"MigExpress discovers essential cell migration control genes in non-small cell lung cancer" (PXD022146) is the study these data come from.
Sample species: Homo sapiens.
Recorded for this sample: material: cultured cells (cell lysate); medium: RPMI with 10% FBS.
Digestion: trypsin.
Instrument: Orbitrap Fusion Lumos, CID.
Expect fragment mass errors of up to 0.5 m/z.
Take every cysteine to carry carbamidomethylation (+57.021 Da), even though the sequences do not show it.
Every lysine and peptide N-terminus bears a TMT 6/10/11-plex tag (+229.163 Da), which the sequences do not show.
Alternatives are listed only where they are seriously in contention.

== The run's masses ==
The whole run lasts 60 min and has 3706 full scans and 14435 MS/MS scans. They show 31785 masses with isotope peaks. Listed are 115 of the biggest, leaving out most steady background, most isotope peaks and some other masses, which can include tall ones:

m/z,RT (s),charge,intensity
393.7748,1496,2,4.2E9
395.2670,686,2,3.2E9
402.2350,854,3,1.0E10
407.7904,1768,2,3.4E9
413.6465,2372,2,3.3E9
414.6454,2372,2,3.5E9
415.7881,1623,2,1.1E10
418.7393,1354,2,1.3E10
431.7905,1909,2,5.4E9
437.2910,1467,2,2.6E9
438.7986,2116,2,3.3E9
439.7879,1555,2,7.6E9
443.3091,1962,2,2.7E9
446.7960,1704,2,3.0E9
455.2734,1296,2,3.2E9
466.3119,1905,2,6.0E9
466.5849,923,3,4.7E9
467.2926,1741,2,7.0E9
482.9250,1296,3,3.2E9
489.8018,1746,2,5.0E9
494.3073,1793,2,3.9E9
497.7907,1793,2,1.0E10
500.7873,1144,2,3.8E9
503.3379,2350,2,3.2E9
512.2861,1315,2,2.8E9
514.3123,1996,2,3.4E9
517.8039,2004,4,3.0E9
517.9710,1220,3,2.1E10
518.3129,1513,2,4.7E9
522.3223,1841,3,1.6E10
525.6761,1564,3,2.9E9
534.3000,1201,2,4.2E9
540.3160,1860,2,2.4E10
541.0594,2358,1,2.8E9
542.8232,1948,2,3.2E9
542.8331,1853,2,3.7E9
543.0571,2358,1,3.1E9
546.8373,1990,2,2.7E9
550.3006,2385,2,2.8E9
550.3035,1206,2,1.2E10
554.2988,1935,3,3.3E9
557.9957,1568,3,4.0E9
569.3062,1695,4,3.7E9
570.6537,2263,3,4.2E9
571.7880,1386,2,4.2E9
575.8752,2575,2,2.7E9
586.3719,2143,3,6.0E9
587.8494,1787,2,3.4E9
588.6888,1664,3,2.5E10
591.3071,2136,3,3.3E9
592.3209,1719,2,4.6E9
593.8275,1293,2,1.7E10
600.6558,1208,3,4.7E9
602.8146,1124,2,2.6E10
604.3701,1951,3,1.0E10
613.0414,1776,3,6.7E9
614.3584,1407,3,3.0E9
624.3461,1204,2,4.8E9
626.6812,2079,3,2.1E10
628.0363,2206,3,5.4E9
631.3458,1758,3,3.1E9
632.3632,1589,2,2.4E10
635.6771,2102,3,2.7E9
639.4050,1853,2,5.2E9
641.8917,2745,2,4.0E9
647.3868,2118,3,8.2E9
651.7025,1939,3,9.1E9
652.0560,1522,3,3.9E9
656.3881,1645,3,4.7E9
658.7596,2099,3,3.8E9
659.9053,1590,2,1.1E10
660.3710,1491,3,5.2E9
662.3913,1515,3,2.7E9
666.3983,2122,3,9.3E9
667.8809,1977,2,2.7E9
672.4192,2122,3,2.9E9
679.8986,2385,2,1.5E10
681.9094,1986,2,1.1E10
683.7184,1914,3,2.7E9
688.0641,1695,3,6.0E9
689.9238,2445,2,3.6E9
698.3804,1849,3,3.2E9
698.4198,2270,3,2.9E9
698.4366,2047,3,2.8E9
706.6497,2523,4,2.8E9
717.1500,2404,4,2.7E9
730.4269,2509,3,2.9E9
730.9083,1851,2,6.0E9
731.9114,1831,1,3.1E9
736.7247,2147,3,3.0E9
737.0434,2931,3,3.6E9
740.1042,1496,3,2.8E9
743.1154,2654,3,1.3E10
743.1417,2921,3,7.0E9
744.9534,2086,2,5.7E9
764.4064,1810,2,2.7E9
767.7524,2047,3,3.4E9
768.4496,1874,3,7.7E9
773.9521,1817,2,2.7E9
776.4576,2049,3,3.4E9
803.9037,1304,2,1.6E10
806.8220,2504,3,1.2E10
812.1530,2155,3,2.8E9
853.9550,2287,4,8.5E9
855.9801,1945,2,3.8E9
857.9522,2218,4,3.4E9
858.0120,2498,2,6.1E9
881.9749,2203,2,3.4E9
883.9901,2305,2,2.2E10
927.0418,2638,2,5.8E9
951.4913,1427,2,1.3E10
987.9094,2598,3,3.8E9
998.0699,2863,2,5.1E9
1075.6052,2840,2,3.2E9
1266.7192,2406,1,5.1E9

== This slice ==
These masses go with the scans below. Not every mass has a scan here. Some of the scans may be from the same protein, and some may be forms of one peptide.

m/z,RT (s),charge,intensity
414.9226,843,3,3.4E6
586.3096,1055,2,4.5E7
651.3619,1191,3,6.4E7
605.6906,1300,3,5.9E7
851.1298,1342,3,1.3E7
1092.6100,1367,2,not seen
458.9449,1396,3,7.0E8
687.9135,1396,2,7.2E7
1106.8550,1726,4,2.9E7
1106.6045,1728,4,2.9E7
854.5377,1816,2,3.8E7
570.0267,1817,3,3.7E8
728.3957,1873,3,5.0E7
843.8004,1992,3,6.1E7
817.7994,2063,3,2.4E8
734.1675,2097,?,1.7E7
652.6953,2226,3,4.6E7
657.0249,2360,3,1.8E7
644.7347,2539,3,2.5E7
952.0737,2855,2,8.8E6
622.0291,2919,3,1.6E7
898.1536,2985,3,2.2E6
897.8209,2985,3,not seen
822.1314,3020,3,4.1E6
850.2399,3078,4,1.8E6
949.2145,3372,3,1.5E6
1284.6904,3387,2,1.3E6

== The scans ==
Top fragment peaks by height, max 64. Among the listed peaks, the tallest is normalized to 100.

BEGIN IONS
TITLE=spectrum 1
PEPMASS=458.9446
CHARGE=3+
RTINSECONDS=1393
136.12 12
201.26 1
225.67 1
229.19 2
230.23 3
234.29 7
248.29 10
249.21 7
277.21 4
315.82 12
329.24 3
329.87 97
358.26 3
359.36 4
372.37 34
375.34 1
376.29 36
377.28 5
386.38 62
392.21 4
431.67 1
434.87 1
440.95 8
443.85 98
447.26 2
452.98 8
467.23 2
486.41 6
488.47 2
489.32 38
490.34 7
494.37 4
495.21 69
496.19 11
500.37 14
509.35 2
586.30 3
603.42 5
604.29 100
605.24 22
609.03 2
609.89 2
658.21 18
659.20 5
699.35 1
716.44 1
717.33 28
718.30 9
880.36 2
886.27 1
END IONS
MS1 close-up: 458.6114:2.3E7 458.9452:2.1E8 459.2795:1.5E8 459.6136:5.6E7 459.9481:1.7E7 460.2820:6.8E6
Peaks accounted for: y1 +K 376.29, y2 +L 489.32, y3 +D 604.29, y4 +I 717.33, y4^2+ 359.36, y5^2+ +Y 440.95, y6^2+ +H 509.35, b2 +QH 495.21, b2^2+ 248.29, b3 +Y 658.21, b3^2+ 329.87, b4^2+ +I 386.38, b5^2+ +D 443.85, y3-18 586.30, a2 467.23, b6^2+ or y6-18^2+ 500.37, prec-18^3+ 452.98, imm Y 136.12, y2 isotope 490.34, b2 isotope 496.19, y3 isotope 605.24, b3 isotope 659.20, y4 isotope 718.30
Peptide call: QHYIDLK [99%]

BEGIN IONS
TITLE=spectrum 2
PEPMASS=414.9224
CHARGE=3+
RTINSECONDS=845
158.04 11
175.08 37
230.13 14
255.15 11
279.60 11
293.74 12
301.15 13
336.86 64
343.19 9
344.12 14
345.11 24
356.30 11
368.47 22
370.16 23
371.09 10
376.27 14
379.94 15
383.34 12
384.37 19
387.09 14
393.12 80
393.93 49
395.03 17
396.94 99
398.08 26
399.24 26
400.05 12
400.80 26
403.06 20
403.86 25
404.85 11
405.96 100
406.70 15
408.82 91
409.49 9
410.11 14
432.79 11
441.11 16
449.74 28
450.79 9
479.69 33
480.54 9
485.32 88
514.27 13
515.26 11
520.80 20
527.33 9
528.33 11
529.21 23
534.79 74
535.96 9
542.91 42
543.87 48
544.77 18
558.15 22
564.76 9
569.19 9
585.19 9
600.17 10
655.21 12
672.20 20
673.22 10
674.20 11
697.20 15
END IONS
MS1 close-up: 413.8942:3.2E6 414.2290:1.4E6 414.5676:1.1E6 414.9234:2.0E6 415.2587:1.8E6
Peaks accounted for: y1 +R 175.08, y3 +AV 345.11, y5 +LA 529.21, b1 +A 301.15, b3^2+ +RE 293.74, b6^2+ +QLA 449.74, b7^2+ +A 485.32, b8^2+ +V 534.79, prec-18^3+ 408.82
Peptide call: AREQLAAVR [95%]

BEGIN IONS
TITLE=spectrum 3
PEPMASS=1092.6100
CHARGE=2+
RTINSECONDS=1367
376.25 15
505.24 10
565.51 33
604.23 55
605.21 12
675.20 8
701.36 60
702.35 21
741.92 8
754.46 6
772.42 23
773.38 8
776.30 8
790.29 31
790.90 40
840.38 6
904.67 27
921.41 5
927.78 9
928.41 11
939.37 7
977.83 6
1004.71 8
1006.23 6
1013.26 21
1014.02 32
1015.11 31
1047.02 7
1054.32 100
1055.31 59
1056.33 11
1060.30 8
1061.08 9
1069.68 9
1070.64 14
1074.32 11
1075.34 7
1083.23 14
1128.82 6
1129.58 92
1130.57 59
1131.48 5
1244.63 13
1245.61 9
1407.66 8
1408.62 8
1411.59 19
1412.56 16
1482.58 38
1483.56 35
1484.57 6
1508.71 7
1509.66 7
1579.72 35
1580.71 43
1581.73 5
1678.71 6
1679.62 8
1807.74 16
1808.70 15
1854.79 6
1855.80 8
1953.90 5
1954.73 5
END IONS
Peaks accounted for: y1 +K 376.25, y2 +E 505.24, y4 +PV 701.36, y5 +A 772.42, y6 +K 1129.58, y6^2+ 565.51, y7 +D 1244.63, y8 +Y 1407.66, y9 +T 1508.71, y12 +CDA 1854.79, y12^2+ 928.41, b4 675.20, b5 +T 776.30, b6 +Y 939.37, b7 +D 1054.32, b8 +K 1411.59, b9 +A 1482.58, b9^2+ 741.92, b11 +PV 1678.71, b12 +E 1807.74, b12^2+ 904.67, y5-18 754.46, b6-18 921.41, y3 or b3 604.23, y10^2+ or b10^2+ 790.29, y10 or b10 1579.72, prec-18^2+ 1083.23, y4 isotope 702.35, y5 isotope 773.38, b7 isotope 1055.31, y6 isotope 1130.57, y7 isotope 1245.61, y8 isotope 1408.62, b8 isotope 1412.56, b9 isotope 1483.56, y9 isotope 1509.66, b11 isotope 1679.62, b12 isotope 1808.70, y12 isotope 1855.80
Peptide call: VCDATYDKAPVEK picked at isotope +1 [99%]

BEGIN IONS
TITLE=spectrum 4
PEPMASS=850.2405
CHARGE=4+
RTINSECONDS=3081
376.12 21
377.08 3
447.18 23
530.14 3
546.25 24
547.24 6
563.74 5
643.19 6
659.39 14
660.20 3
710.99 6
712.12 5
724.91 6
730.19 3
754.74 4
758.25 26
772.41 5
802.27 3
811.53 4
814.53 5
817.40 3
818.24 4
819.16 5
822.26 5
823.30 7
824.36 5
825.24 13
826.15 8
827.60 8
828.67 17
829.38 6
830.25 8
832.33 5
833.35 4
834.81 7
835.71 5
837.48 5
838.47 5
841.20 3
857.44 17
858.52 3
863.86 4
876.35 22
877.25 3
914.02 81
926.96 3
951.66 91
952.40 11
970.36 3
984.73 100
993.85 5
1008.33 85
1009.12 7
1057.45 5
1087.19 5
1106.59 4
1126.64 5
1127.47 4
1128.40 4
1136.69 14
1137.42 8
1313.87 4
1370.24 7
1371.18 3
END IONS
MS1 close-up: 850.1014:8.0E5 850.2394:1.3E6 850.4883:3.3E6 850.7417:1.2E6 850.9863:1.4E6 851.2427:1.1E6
Peaks accounted for: y1 +K 376.12, y2 +A 447.18, y3 +V 546.25, y4 +I 659.39, y5 +L 772.41, y9 1126.64, y9^2+ 563.74, b8 1137.42, b17^2+ 1087.19, b18^2+ +V 1136.69, b18^3+ 758.25, b22^3+ 876.35, b23^2+ +L 1370.24, b23^3+ 914.02, b24^3+ +I 951.66, b25^3+ +V 984.73, b26^3+ +A 1008.33, y1 isotope 377.08, y3 isotope 547.24, y4 isotope 660.20
Peptide call: RAFSEADMERPLQELGLVPSAVLIVAK [99%]

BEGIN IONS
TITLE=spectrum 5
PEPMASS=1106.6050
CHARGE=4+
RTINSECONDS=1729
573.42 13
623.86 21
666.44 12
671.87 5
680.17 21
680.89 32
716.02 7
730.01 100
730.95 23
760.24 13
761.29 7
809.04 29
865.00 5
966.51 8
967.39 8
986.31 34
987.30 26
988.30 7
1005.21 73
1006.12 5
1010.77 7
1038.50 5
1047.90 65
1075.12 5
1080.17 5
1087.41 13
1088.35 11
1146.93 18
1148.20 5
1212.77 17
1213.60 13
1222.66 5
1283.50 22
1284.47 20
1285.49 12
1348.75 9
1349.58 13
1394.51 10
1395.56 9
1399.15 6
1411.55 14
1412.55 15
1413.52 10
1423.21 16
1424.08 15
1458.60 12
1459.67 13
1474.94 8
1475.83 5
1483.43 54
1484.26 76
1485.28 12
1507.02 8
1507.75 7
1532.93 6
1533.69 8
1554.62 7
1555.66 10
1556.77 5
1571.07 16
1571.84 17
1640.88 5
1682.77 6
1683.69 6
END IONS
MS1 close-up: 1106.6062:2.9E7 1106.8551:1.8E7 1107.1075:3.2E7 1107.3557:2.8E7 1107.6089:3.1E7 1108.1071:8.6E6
Peaks accounted for: y7 760.24, y9 +PE 986.31, y10 +T 1087.41, y12 +PV 1283.50, y13 +Q 1411.55, y23^2+ 1348.75, y26^2+ +PTA 1483.43, y27^2+ +V 1532.93, b7^2+ 573.42, b8^2+ +T 623.86, b9^2+ +L 680.89, b10 +V 1458.60, b10^2+ 730.01, b11 +P 1555.66, b16^2+ 1148.20, b17^2+ +E 1212.77, b22^3+ 966.51, b23^2+ +D 1507.02, b23^3+ 1005.21, b24^2+ +Q 1571.07, b24^3+ 1047.90, y13-17 1394.51, y7 isotope 761.29, y9 isotope 987.30, y10 isotope 1088.35, y12 isotope 1284.47, y13-17 isotope 1395.56, y13 isotope 1412.55, b10 isotope 1459.67, b11 isotope 1556.77
Peptide call: SSGKTPETLVPTAPKLEPSTSTDQPVTPEPTSQATR [90%]

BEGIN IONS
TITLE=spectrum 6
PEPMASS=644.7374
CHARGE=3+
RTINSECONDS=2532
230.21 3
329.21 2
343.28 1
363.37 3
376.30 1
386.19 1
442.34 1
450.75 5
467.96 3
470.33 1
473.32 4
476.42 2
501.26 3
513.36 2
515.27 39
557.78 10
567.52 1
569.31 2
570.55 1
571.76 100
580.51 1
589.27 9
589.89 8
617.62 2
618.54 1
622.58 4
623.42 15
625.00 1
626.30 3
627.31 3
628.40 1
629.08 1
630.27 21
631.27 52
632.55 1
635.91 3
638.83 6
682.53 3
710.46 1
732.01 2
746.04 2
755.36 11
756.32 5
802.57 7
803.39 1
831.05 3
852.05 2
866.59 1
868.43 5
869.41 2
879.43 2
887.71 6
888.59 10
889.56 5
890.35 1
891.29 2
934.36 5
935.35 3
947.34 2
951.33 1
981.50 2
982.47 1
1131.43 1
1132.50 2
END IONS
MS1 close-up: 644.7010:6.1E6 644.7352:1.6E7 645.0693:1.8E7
Peaks accounted for: y6^2+ 363.37, y8^2+ +PE 476.42, y10^2+ +IL 589.27, y13^2+ +ALE 746.04, y14^2+ +L 802.57, b3 +VLA 513.36, b4 +L 626.30, b5 +E 755.36, b6 +I 868.43, b10^2+ 682.53, b13^2+ +VPT 831.05, y8-17 934.36, prec-18^3+ 638.83, b5 isotope 756.32, b6 isotope 869.41, y8-17 isotope 935.35
Peptide call: VLALEILPERVPTPR [90%]

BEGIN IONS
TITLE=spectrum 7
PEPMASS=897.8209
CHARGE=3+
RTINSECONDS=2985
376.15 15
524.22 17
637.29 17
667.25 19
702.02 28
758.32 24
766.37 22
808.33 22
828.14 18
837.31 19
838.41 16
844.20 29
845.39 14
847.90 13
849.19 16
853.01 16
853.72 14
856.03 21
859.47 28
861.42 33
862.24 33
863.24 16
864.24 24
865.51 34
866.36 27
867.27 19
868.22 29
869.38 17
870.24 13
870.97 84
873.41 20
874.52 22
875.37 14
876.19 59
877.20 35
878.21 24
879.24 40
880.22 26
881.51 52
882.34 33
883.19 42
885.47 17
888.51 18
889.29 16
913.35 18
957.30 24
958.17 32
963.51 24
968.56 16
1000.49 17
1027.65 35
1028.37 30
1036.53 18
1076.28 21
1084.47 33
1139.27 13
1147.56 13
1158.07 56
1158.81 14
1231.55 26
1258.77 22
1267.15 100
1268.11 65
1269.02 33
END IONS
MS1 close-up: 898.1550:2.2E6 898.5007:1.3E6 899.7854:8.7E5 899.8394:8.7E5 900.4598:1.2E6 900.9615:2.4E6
Peaks accounted for: y1 +K 376.15, y9^2+ 808.33, y11^2+ +FY 963.51, y12^2+ +E 1028.37, y13^2+ +I 1084.47, y14^2+ +F 1158.07, b2 +FF 524.22, b3 +I 637.29, b4 +E 766.37, b5 +F 913.35, b14^2+ 1158.81
Peptide call: FFIEFYSTCLEEYKK [99%]

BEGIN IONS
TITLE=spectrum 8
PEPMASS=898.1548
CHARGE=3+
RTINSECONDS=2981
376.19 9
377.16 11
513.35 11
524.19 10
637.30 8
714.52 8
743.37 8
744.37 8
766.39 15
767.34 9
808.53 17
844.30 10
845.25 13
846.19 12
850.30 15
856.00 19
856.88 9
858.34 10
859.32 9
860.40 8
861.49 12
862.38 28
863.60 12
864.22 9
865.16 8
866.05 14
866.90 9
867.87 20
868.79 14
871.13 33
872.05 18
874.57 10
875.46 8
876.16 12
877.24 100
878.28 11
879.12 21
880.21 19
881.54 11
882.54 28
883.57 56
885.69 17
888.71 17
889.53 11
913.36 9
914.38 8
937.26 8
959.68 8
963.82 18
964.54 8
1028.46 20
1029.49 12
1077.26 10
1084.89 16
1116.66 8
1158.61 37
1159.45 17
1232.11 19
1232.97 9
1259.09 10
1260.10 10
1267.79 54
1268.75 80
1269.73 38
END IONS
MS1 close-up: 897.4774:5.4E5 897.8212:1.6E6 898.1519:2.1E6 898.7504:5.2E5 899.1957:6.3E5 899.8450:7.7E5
Peaks accounted for: y1 +K 376.19, y6 1267.79, y7^2+ +C 714.52, y9^2+ +ST 808.53, y11^2+ +FY 963.82, y13^2+ +IE 1084.89, b1 +F 377.16, b2 +F 524.19, b3 +I 637.30, b4 +E 766.39, b5 +F 913.36, b4 isotope 767.34
Peptide call: FFIEFYSTCLEEYKK picked at isotope +1 [99%]

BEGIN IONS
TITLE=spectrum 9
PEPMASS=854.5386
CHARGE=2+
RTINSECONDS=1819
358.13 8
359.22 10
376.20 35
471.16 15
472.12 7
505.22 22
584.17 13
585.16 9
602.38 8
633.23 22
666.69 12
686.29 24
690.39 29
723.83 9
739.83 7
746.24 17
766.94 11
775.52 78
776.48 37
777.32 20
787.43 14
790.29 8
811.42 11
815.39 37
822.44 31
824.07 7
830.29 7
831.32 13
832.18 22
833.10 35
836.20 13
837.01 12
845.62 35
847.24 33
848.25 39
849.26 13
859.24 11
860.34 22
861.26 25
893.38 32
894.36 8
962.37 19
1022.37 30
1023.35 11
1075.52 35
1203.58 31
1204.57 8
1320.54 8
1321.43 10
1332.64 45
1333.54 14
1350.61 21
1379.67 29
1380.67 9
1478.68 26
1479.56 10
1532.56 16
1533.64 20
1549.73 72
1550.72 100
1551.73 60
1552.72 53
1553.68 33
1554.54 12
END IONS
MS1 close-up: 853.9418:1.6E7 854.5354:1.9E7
Peaks accounted for: y1 +K 376.20, y2 +E 505.22, y3 +Q 633.23, y4 +L 746.24, y5 +F 893.38, y6 +E 1022.37, y7 +K 1379.67, y7^2+ 690.39, b2 +VK 686.29, b3 +E 815.39, b4 +F 962.37, b5 +L 1075.52, b6 +Q 1203.58, b6^2+ 602.38, b7 +E 1332.64, y1-18 358.13, a3 787.43, prec-18^2+ 845.62, y5 isotope 894.36, y6 isotope 1023.35, b6 isotope 1204.57, b7 isotope 1333.54, y7 isotope 1380.67
Peptide call: VKEFLQEK [99%]

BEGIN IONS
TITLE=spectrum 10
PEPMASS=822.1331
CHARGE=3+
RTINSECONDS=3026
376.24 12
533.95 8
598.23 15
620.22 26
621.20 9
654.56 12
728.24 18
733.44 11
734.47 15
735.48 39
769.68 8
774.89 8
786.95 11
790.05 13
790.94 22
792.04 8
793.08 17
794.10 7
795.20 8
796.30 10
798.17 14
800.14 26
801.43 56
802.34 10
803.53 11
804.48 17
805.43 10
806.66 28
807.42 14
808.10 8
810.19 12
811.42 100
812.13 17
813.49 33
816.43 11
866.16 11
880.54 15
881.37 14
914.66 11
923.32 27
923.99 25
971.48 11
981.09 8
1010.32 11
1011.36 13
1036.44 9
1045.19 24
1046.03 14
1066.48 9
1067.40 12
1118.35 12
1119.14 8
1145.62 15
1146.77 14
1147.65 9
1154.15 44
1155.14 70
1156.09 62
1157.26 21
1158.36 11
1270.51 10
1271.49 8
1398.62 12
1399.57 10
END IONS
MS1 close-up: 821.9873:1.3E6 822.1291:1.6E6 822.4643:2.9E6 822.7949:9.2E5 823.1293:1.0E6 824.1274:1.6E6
Peaks accounted for: y1 +K 376.24, y2 +K 733.44, y3 +F 880.54, y4 +W 1066.48, y4^2+ 533.95, y6^2+ +IQ 654.56, y9^2+ +FEF 866.16, b3 +FQD 620.22, b8 1270.51, b9 +Q 1398.62, b10^2+ +W 793.08, b12^2+ +FK 1045.19, b3 isotope 621.20, b8 isotope 1271.49, b9 isotope 1399.57
Peptide call: FQDNFEFIQWFKK [99%]

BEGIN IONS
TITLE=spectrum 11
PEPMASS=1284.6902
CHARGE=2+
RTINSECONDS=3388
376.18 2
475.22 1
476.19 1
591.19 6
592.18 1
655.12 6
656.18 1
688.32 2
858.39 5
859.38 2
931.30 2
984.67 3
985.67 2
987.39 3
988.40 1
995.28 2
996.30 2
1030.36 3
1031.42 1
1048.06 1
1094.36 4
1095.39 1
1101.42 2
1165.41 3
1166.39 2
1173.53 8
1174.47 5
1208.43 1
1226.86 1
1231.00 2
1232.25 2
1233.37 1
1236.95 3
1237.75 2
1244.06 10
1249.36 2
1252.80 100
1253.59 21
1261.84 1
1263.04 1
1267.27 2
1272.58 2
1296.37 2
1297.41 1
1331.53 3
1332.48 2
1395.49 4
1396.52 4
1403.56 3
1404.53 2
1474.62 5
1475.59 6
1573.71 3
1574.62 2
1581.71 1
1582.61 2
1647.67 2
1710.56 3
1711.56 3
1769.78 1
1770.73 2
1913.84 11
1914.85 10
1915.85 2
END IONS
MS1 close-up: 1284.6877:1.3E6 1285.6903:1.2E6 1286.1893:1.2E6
Peaks accounted for: y4 688.32, y6 +GL 858.39, y7 +E 987.39, y8 +W 1173.53, y9 +V 1272.58, y10 +M 1403.56, y11 +A 1474.62, y12 +V 1573.71, y16 1913.84, b3 +YM(+15.99)N(+0.98) 655.12, b7 995.28, b8 +V 1094.36, b9 +A 1165.41, b11 +MV 1395.49, b13 +WE 1710.56, b3 isotope 656.18, y6 isotope 859.38, y7 isotope 988.40, b8 isotope 1095.39, b9 isotope 1166.39, y8 isotope 1174.47, b11 isotope 1396.52, y10 isotope 1404.53, y11 isotope 1475.59, y12 isotope 1574.62, b13 isotope 1711.56, y16 isotope 1914.85
Peptide call: YM(+15.99)N(+0.98)SGPVVAMVWEGLNVVK [95%]

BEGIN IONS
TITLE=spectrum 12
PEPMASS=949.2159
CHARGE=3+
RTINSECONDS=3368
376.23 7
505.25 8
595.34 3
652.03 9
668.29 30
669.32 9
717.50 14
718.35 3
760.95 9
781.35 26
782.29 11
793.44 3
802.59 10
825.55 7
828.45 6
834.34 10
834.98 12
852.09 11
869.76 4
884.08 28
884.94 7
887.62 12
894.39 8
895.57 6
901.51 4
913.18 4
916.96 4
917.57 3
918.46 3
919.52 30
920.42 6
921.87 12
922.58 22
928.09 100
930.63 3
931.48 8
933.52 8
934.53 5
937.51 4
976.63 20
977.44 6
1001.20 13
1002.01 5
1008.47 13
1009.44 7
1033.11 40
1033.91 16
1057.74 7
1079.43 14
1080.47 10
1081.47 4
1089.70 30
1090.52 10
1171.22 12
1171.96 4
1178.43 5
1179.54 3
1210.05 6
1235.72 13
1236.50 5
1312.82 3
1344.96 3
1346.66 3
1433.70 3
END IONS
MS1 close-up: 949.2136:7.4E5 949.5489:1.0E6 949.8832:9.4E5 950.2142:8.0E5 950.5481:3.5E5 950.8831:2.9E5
Peaks accounted for: y1 +K 376.23, y2 +E 505.25, y3 +Y 668.29, y4 +L 781.35, y5 +L 894.39, y6 +N 1008.47, y7 +A 1079.43, y8 +V 1178.43, b3 +QIK 828.45, b6^2+ +PYT 595.34, b7^2+ +L 652.03, b8 +M 1433.70, b8^2+ 717.50, b9^2+ +S 760.95, b10^2+ +M(+15.99) 834.34, b11^2+ +V 884.08, b12^2+ +A 919.52, b13^2+ +N 976.63, b14^2+ +L 1033.11, b15^2+ +L 1089.70, b16^2+ +Y 1171.22, b10-18^2+ 825.55, b17^2+ or y17-18^2+ 1235.72, y3 isotope 669.32, y4 isotope 782.29, y5 isotope 895.57, y7 isotope 1080.47, y8 isotope 1179.54
Peptide call: QIKPYTLMSM(+15.99)VANLLYEK [95%]

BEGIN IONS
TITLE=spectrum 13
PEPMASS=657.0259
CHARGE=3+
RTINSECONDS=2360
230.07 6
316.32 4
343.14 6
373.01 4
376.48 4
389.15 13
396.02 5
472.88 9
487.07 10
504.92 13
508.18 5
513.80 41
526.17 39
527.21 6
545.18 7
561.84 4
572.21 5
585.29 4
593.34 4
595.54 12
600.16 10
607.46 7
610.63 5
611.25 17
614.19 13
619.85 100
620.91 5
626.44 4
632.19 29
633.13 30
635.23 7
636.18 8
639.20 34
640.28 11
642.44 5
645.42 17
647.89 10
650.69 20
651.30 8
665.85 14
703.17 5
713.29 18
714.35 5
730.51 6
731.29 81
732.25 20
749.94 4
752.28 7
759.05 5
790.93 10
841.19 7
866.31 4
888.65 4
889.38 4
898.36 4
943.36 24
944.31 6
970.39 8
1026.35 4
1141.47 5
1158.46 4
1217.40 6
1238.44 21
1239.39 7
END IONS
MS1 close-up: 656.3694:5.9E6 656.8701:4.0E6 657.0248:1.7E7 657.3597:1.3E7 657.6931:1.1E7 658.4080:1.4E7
Peaks accounted for: y3 +TLR 389.15, y4 +H 526.17, y5 +L 639.20, y6 +L 752.28, y7 +N 866.31, y8 +C 1026.35, y8^2+ 513.80, y9 +D 1141.47, y10 +P 1238.44, y10^2+ 619.85, b1 +L 343.14, b2 +W(+15.99) 545.18, b3 +S 632.19, b4 +V 731.29, b6 +PD 943.36, b8 +CN 1217.40, b9^2+ +L 665.85, b11^2+ +LH 790.93, y4-18 508.18, b3-18 614.19, b8-18^2+ 600.16, y10-17^2+ or y10-18^2+ 611.25, y5 isotope 640.28, b4 isotope 732.25, b6 isotope 944.31, y10 isotope 1239.39
Peptide call: LW(+15.99)SVPDCNLLHTLR [90%]

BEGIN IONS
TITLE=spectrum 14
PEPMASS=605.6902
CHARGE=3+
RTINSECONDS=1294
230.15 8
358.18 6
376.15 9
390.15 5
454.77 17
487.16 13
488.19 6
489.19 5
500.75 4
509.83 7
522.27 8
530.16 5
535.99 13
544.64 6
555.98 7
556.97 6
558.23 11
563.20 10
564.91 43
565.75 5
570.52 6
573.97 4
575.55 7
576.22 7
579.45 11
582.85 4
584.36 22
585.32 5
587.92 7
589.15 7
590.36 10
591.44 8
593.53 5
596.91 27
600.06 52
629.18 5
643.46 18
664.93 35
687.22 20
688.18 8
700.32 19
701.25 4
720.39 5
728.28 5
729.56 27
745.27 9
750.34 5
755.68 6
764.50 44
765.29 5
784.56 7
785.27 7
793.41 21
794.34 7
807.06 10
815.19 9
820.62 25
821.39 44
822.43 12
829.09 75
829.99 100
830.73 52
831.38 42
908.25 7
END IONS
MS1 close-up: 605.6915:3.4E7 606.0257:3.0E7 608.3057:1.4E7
Peaks accounted for: y6^2+ 500.75, y7^2+ +Q 564.91, y9^2+ +AE 664.93, y10^2+ +E 729.56, b1 +Q 358.18, b2 +E 487.16, b3 +A 558.23, b4 +E 687.22, b5 +Q 815.19, b7^2+ +LK 643.46, b8^2+ +N 700.32, b9^2+ +Q 764.50, b10^2+ +I 821.39, b4 isotope 688.18
Peptide call: QEAEQLKNQIR [99%]

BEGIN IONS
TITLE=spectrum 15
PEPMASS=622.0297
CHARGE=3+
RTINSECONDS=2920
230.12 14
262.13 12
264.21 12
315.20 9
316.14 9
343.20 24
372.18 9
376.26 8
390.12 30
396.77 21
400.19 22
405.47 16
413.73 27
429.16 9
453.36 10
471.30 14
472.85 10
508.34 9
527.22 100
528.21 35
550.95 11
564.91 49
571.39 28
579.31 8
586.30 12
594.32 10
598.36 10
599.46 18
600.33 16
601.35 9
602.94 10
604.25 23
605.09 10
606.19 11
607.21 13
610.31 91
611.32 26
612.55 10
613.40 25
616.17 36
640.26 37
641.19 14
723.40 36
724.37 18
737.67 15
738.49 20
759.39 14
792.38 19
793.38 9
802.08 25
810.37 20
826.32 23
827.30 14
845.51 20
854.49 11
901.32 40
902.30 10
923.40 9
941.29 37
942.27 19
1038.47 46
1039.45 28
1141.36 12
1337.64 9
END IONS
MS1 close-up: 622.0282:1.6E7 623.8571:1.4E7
Peaks accounted for: y2 +SR 262.13, y3 +Q 390.12, y4 +H 527.22, y4^2+ 264.21, y5 +L 640.26, y6 +W 826.32, y6^2+ 413.73, y7 +D 941.29, y7^2+ 471.30, y9 +SL 1141.36, y9^2+ 571.39, b2 +GI 400.19, b4 +PI 610.31, b5 +L 723.40, b6 +S 810.37, b8 +LD 1038.47, b10 +WL 1337.64, b12^2+ +HQ 802.08, b13^2+ +S 845.51, b6-18 792.38, b7-18^2+ 453.36, a2 372.18, y7-18 or b7 923.40, prec-18^3+ 616.17, y4 isotope 528.21, b4 isotope 611.32, y5 isotope 641.19, b5 isotope 724.37, b6-18 isotope 793.38, y6 isotope 827.30, y7 isotope 942.27, b8 isotope 1039.45
Peptide call: GIPILSLDWLHQSR [99%]

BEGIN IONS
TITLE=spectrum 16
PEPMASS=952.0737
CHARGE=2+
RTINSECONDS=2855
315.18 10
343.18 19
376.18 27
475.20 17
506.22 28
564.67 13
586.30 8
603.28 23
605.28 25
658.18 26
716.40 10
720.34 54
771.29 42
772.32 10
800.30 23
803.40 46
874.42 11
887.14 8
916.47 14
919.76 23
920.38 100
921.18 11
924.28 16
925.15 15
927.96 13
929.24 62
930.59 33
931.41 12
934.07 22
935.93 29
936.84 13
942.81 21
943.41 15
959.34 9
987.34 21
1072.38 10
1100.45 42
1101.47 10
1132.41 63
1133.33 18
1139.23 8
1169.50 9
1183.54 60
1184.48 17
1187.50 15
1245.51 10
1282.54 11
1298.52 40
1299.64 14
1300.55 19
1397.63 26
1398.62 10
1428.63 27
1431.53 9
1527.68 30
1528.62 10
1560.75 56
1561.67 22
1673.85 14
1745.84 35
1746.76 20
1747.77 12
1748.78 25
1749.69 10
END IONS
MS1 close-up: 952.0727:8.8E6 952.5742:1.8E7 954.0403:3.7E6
Peaks accounted for: y5 603.28, y6 +L 716.40, y7 +S 803.40, y11 1431.53, y12 +E 1560.75, b1 +I 343.18, b6 1100.45, b7 +S 1187.50, y5-17 586.30, a1 315.18, prec-18^2+ 942.81, b6 isotope 1101.47, y12 isotope 1561.67
Peptide call: IESLAKSLEDALR [30%]

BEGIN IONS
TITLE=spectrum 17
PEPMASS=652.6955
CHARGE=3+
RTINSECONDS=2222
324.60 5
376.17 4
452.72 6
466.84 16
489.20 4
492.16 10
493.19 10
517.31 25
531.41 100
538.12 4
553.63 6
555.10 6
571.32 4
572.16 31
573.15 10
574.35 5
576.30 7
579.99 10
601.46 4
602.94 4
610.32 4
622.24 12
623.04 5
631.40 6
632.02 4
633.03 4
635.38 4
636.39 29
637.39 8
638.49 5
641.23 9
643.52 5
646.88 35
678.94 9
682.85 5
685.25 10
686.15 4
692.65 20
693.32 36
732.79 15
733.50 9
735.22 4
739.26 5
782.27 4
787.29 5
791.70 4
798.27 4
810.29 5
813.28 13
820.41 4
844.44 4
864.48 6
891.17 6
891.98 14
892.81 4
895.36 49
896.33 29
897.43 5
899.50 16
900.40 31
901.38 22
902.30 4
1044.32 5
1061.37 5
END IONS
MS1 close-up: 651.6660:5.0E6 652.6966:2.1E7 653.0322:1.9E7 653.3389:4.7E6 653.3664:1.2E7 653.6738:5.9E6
Peaks accounted for: y4 572.16, y5 +L 685.25, y6 +L 798.27, y7 +P 895.36, b2 +FD 492.16, b7^2+ 466.84, b8 +E 1061.37, b8^2+ 531.41, b9^2+ +P 579.99, b10^2+ +L 636.39, b11^2+ +L 693.32, b14^2+ +PWN 891.98, b5-17 787.29, b6-17 844.44, prec-18^3+ 646.88, y4 isotope 573.15, y5 isotope 686.15, y7 isotope 896.33
Peptide call: FDRGVGAEPLLPWNR [99%]

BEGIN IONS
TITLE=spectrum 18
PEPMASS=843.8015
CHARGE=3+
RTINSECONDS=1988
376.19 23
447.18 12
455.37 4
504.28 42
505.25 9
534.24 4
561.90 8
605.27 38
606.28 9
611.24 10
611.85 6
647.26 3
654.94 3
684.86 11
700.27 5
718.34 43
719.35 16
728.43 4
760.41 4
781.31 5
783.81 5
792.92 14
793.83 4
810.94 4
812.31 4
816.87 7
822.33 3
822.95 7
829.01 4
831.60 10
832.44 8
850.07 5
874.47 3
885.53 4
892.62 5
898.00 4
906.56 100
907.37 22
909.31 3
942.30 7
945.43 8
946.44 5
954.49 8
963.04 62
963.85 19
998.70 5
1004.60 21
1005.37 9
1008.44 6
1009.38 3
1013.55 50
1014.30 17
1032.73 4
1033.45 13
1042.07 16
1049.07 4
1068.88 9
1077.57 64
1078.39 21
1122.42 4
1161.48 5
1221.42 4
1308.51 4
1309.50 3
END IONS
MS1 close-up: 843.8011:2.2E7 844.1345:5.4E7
Peaks accounted for: y1 +K 376.19, y2 +A 447.18, y3 +G 504.28, y4 +T 605.27, y5 +L 718.34, y6 +I 831.60, y7 +N 945.43, y9 +SE 1161.48, y10 +M(+15.99) 1308.51, y10^2+ 654.94, y13^2+ +VNV 810.94, b5 781.31, b6 +Q 909.31, b7 +V 1008.44, b8 +N 1122.42, b8^2+ 561.90, b9^2+ +V 611.24, b10^2+ +M(+15.99) 684.86, b11^2+ +S 728.43, b12^2+ +E 792.92, b13^2+ +N 850.07, b14^2+ +I 906.56, b15^2+ +L 963.04, b16^2+ +T 1013.55, b17^2+ +G 1042.07, b18^2+ +A 1077.57, b12-18^2+ 783.81, b16-18^2+ 1004.60, b15-17^2+ or b15-18^2+ 954.49, b17-17^2+ or b17-18^2+ 1033.45, y3 isotope 505.25, y4 isotope 606.28, y5 isotope 719.35, y7 isotope 946.44, b7 isotope 1009.38, y10 isotope 1309.50
Peptide call: HSVEVQVNVM(+15.99)SENILTGAK [99%]

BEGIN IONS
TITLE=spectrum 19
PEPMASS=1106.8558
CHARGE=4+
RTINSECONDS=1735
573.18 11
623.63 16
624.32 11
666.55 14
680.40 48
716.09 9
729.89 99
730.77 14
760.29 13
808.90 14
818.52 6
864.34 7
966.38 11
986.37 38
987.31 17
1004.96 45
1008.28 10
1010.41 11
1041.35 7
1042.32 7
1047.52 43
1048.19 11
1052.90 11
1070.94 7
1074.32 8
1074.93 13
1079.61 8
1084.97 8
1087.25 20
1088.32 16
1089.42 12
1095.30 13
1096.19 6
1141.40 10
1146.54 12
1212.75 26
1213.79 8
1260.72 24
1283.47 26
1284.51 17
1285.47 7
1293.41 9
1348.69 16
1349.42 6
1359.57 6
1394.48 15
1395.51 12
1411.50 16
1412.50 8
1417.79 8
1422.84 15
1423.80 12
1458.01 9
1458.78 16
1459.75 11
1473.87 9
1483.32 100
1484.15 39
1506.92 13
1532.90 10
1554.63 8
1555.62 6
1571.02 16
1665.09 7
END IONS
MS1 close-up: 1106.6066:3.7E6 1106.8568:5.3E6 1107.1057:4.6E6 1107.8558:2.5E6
Peaks accounted for: y7 760.29, y9 +PE 986.37, y10 +T 1087.25, y12 +PV 1283.47, y13 +Q 1411.50, y23^2+ 1348.69, y26^2+ +PTA 1483.32, y27^2+ +V 1532.90, b4 818.52, b7^2+ +TPE 573.18, b8^2+ +T 623.63, b9 +L 1359.57, b9^2+ 680.40, b10 +V 1458.78, b10^2+ 729.89, b17^2+ 1212.75, b23^2+ 1506.92, b23^3+ 1004.96, b24^2+ +Q 1571.02, b24^3+ 1047.52, y13-17 1394.48, y9 isotope 987.31, y10 isotope 1088.32, y12 isotope 1284.51, y13-17 isotope 1395.51, y13 isotope 1412.50, b10 isotope 1459.75
Peptide call: SSGKTPETLVPTAPKLEPSTSTDQPVTPEPTSQATR picked at isotope +1 [90%]

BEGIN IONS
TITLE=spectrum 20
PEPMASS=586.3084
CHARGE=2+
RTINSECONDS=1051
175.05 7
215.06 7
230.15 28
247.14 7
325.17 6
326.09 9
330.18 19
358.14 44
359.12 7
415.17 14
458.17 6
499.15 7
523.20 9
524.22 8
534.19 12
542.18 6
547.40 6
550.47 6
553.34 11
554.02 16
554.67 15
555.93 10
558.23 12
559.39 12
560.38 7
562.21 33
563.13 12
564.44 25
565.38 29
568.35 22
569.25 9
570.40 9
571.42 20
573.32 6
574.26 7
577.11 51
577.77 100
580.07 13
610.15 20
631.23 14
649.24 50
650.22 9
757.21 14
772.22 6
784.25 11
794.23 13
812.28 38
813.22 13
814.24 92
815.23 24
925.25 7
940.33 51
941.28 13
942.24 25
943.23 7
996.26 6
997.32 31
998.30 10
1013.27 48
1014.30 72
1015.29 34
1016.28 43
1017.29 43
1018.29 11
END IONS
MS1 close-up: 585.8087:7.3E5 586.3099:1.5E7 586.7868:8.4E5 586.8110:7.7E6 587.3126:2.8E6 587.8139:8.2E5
Peaks accounted for: y1 +R 175.05, y4 +YQG 523.20, y5 +S 610.15, y6 +F 757.21, y7 +G 814.24, b1 +Q 358.14, b2 +G 415.17, b3 +F 562.21, b4 +S 649.24, b5 +Y 812.28, b6 +Q 940.33, b7 +G 997.32, y2-17 215.06, b4-18 631.23, b5-18 794.23, a1 330.18, a3 534.19, prec-18^2+ 577.11, b1 isotope 359.12, b3 isotope 563.13, b4 isotope 650.22, b5 isotope 813.22, y7 isotope 815.23, b6 isotope 941.28, b7 isotope 998.30
Peptide call: QGFSYQGR [99%]

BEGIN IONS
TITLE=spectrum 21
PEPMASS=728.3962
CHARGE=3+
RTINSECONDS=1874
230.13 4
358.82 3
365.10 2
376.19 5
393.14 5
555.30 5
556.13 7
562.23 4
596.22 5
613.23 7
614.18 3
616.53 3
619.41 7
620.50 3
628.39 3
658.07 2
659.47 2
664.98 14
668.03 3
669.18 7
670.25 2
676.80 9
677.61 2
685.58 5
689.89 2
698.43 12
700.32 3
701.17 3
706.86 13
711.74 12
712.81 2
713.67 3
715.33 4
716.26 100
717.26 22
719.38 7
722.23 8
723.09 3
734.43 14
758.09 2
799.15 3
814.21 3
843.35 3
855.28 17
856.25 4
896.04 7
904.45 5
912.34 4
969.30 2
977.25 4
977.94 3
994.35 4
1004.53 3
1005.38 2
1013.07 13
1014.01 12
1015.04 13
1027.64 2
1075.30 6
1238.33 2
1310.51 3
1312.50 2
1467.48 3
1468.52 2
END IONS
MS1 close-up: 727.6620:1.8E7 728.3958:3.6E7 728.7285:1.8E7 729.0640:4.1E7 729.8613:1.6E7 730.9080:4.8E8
Peaks accounted for: y1 +K 376.19, y2 +W 562.23, y4 +PG 716.26, y9^2+ 664.98, b1 +Y 393.14, b2 +Y 556.13, b3 +I 669.18, b5 +AD 855.28, b9^2+ 676.80, b10 +D 1467.48, b10^2+ 734.43, b13^2+ +PGW 904.45, y4-18 698.43, b6-17 994.35, a1 365.10, y10^2+ or b4-18 722.23, b3 isotope 670.25, y4 isotope 717.26, b5 isotope 856.25, b10 isotope 1468.52
Peptide call: YYIADRLNNDPGWK [99%]

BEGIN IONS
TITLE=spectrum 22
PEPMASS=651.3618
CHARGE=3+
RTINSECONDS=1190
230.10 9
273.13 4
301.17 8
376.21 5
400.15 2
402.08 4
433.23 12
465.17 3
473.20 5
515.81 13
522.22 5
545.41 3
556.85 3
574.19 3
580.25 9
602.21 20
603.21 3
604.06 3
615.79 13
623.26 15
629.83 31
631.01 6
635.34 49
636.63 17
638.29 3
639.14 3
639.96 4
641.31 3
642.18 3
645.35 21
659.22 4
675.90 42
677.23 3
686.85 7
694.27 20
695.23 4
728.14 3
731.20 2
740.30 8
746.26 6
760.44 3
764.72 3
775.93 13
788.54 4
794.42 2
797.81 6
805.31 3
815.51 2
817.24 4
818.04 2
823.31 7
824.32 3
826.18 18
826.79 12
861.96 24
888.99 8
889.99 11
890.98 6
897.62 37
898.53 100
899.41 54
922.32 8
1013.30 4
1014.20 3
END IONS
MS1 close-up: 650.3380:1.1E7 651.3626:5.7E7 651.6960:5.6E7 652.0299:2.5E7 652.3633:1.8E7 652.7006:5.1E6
Peaks accounted for: y1 +K 376.21, y2 +G 433.23, y3 +F 580.25, y4 +N 694.27, y5 +E 823.31, y6 +V 922.32, y11^2+ 675.90, y12^2+ +E 740.30, y13^2+ +A 775.93, y14^2+ +T 826.18, b1 +A 301.17, b2 +T 402.08, b3 +A 473.20, b4 +E 602.21, b5 +G 659.22, b6 +S 746.26, b9^2+ +AGR 515.81, b11^2+ +VE 629.83, b12^2+ +N 686.85, b13^2+ +F 760.44, y5-18 805.31, b5-18 641.31, a1 273.13, prec-18^3+ 645.35, b4 isotope 603.21, y4 isotope 695.23, y5 isotope 824.32
Peptide call: ATAEGSAGRVENFGK [99%]

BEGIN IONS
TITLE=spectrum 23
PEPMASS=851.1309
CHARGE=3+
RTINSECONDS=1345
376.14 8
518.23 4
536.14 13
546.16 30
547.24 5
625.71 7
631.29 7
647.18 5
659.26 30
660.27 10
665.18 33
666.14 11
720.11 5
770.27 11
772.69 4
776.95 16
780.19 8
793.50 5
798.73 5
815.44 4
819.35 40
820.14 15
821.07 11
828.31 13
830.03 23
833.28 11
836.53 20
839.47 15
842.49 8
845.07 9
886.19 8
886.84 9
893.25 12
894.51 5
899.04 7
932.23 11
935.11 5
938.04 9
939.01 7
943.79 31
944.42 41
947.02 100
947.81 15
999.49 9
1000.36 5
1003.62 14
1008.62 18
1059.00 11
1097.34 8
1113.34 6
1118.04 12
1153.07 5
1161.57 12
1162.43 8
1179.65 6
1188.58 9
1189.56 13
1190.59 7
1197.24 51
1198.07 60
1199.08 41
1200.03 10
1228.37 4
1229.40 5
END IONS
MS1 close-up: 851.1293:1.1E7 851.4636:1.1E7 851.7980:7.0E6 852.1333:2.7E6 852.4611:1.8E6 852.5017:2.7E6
Peaks accounted for: y1 +K 376.14, y2 +C 536.14, y3 +E 665.18, y4 +D 780.19, y5 +L 893.25, y9^2+ 776.95, y13^2+ 947.02, y14^2+ +L 1003.62, y16^2+ +TQ 1118.04, b3 +STQ 546.16, b4 +L 659.26, b9 1113.34, b12^2+ +STK 830.03, b13^2+ +L 886.84, b14^2+ +D 944.42, b15^2+ +E 1008.62, y3-18 647.18, y13-18^2+ 938.04, a4 631.29, b8 or b15-18^2+ 999.49, prec-18^3+ 845.07, b3 isotope 547.24, b4 isotope 660.27, y3 isotope 666.14
Peptide call: STQLPGGENSTKLDECK [99%]

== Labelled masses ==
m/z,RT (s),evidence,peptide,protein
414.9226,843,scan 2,AREQLAAVR,UBXN1
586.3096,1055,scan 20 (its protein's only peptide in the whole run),QGFSYQGR,NSUN5 (rests on one peptide)
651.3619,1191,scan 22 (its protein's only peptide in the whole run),ATAEGSAGRVENFGK,RAB11FIP1 (rests on one peptide)
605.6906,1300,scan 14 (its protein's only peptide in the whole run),QEAEQLKNQIR,GNB1 (rests on one peptide)
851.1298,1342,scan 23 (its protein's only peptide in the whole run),STQLPGGENSTKLDECK,PAAT (rests on one peptide)
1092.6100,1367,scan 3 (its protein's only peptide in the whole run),VCDATYDKAPVEK picked at isotope +1,PTP4A2 (rests on one peptide)
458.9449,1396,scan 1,QHYIDLK,NME2 (or a close relative)
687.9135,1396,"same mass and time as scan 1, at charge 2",QHYIDLK,NME2 (or a close relative)
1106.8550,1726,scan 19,SSGKTPETLVPTAPKLEPSTSTDQPVTPEPTSQATR picked at isotope +1,MDC1
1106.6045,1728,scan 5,SSGKTPETLVPTAPKLEPSTSTDQPVTPEPTSQATR,MDC1
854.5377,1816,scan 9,VKEFLQEK,AGFG1 (or a close relative)
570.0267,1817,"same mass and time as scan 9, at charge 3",VKEFLQEK,AGFG1 (or a close relative)
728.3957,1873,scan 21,YYIADRLNNDPGWK,XRN2
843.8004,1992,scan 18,HSVEVQVNVM(+15.99)SENILTGAK,ACOT7
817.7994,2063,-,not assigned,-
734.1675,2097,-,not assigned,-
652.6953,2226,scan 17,FDRGVGAEPLLPWNR,XRN2
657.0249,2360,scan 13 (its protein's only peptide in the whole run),LW(+15.99)SVPDCNLLHTLR,PRPF4 (rests on one peptide)
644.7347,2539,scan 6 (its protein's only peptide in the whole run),VLALEILPERVPTPR,SPIN4 (rests on one peptide)
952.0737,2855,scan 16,IESLAKSLEDALR (only a guess),"IMMT, if the peptide is right"
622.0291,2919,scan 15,GIPILSLDWLHQSR,MDC1
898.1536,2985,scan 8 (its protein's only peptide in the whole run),FFIEFYSTCLEEYKK picked at isotope +1,INPPL1 (rests on one peptide)
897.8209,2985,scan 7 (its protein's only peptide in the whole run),FFIEFYSTCLEEYKK,INPPL1 (rests on one peptide)
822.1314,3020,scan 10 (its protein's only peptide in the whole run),FQDNFEFIQWFKK,MAPRE3 (rests on one peptide)
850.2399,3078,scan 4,RAFSEADMERPLQELGLVPSAVLIVAK,UBXN1
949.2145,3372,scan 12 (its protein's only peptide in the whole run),QIKPYTLMSM(+15.99)VANLLYEK,PSMB3 (rests on one peptide)
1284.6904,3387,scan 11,YM(+15.99)N(+0.98)SGPVVAMVWEGLNVVK,NME2 (or a close relative)

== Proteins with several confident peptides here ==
- Scans 1 and 11: 2 peptides of Isoform 3 of Nucleoside diphosphate kinase B (NME2, P22392-2). These scans cover residues 165-171 and 182-200 of its 267 residues. Each could also come from a close relative.
- Scans 2 and 4: 2 peptides of UBX domain-containing protein 1 (UBXN1, Q04323). These scans cover residues 232-240 and 267-293 of its 297 residues.
- Scans 5, 15 and 19: 2 peptides of Mediator of DNA damage checkpoint protein 1 (MDC1, Q14676). These scans cover residues 1399-1434 and 1944-1957 of its 2089 residues.
- Scans 17 and 21: 2 peptides of 5'-3' exoribonuclease 2 (XRN2, Q9H0D6). These scans cover residues 176-189 and 881-895 of its 950 residues.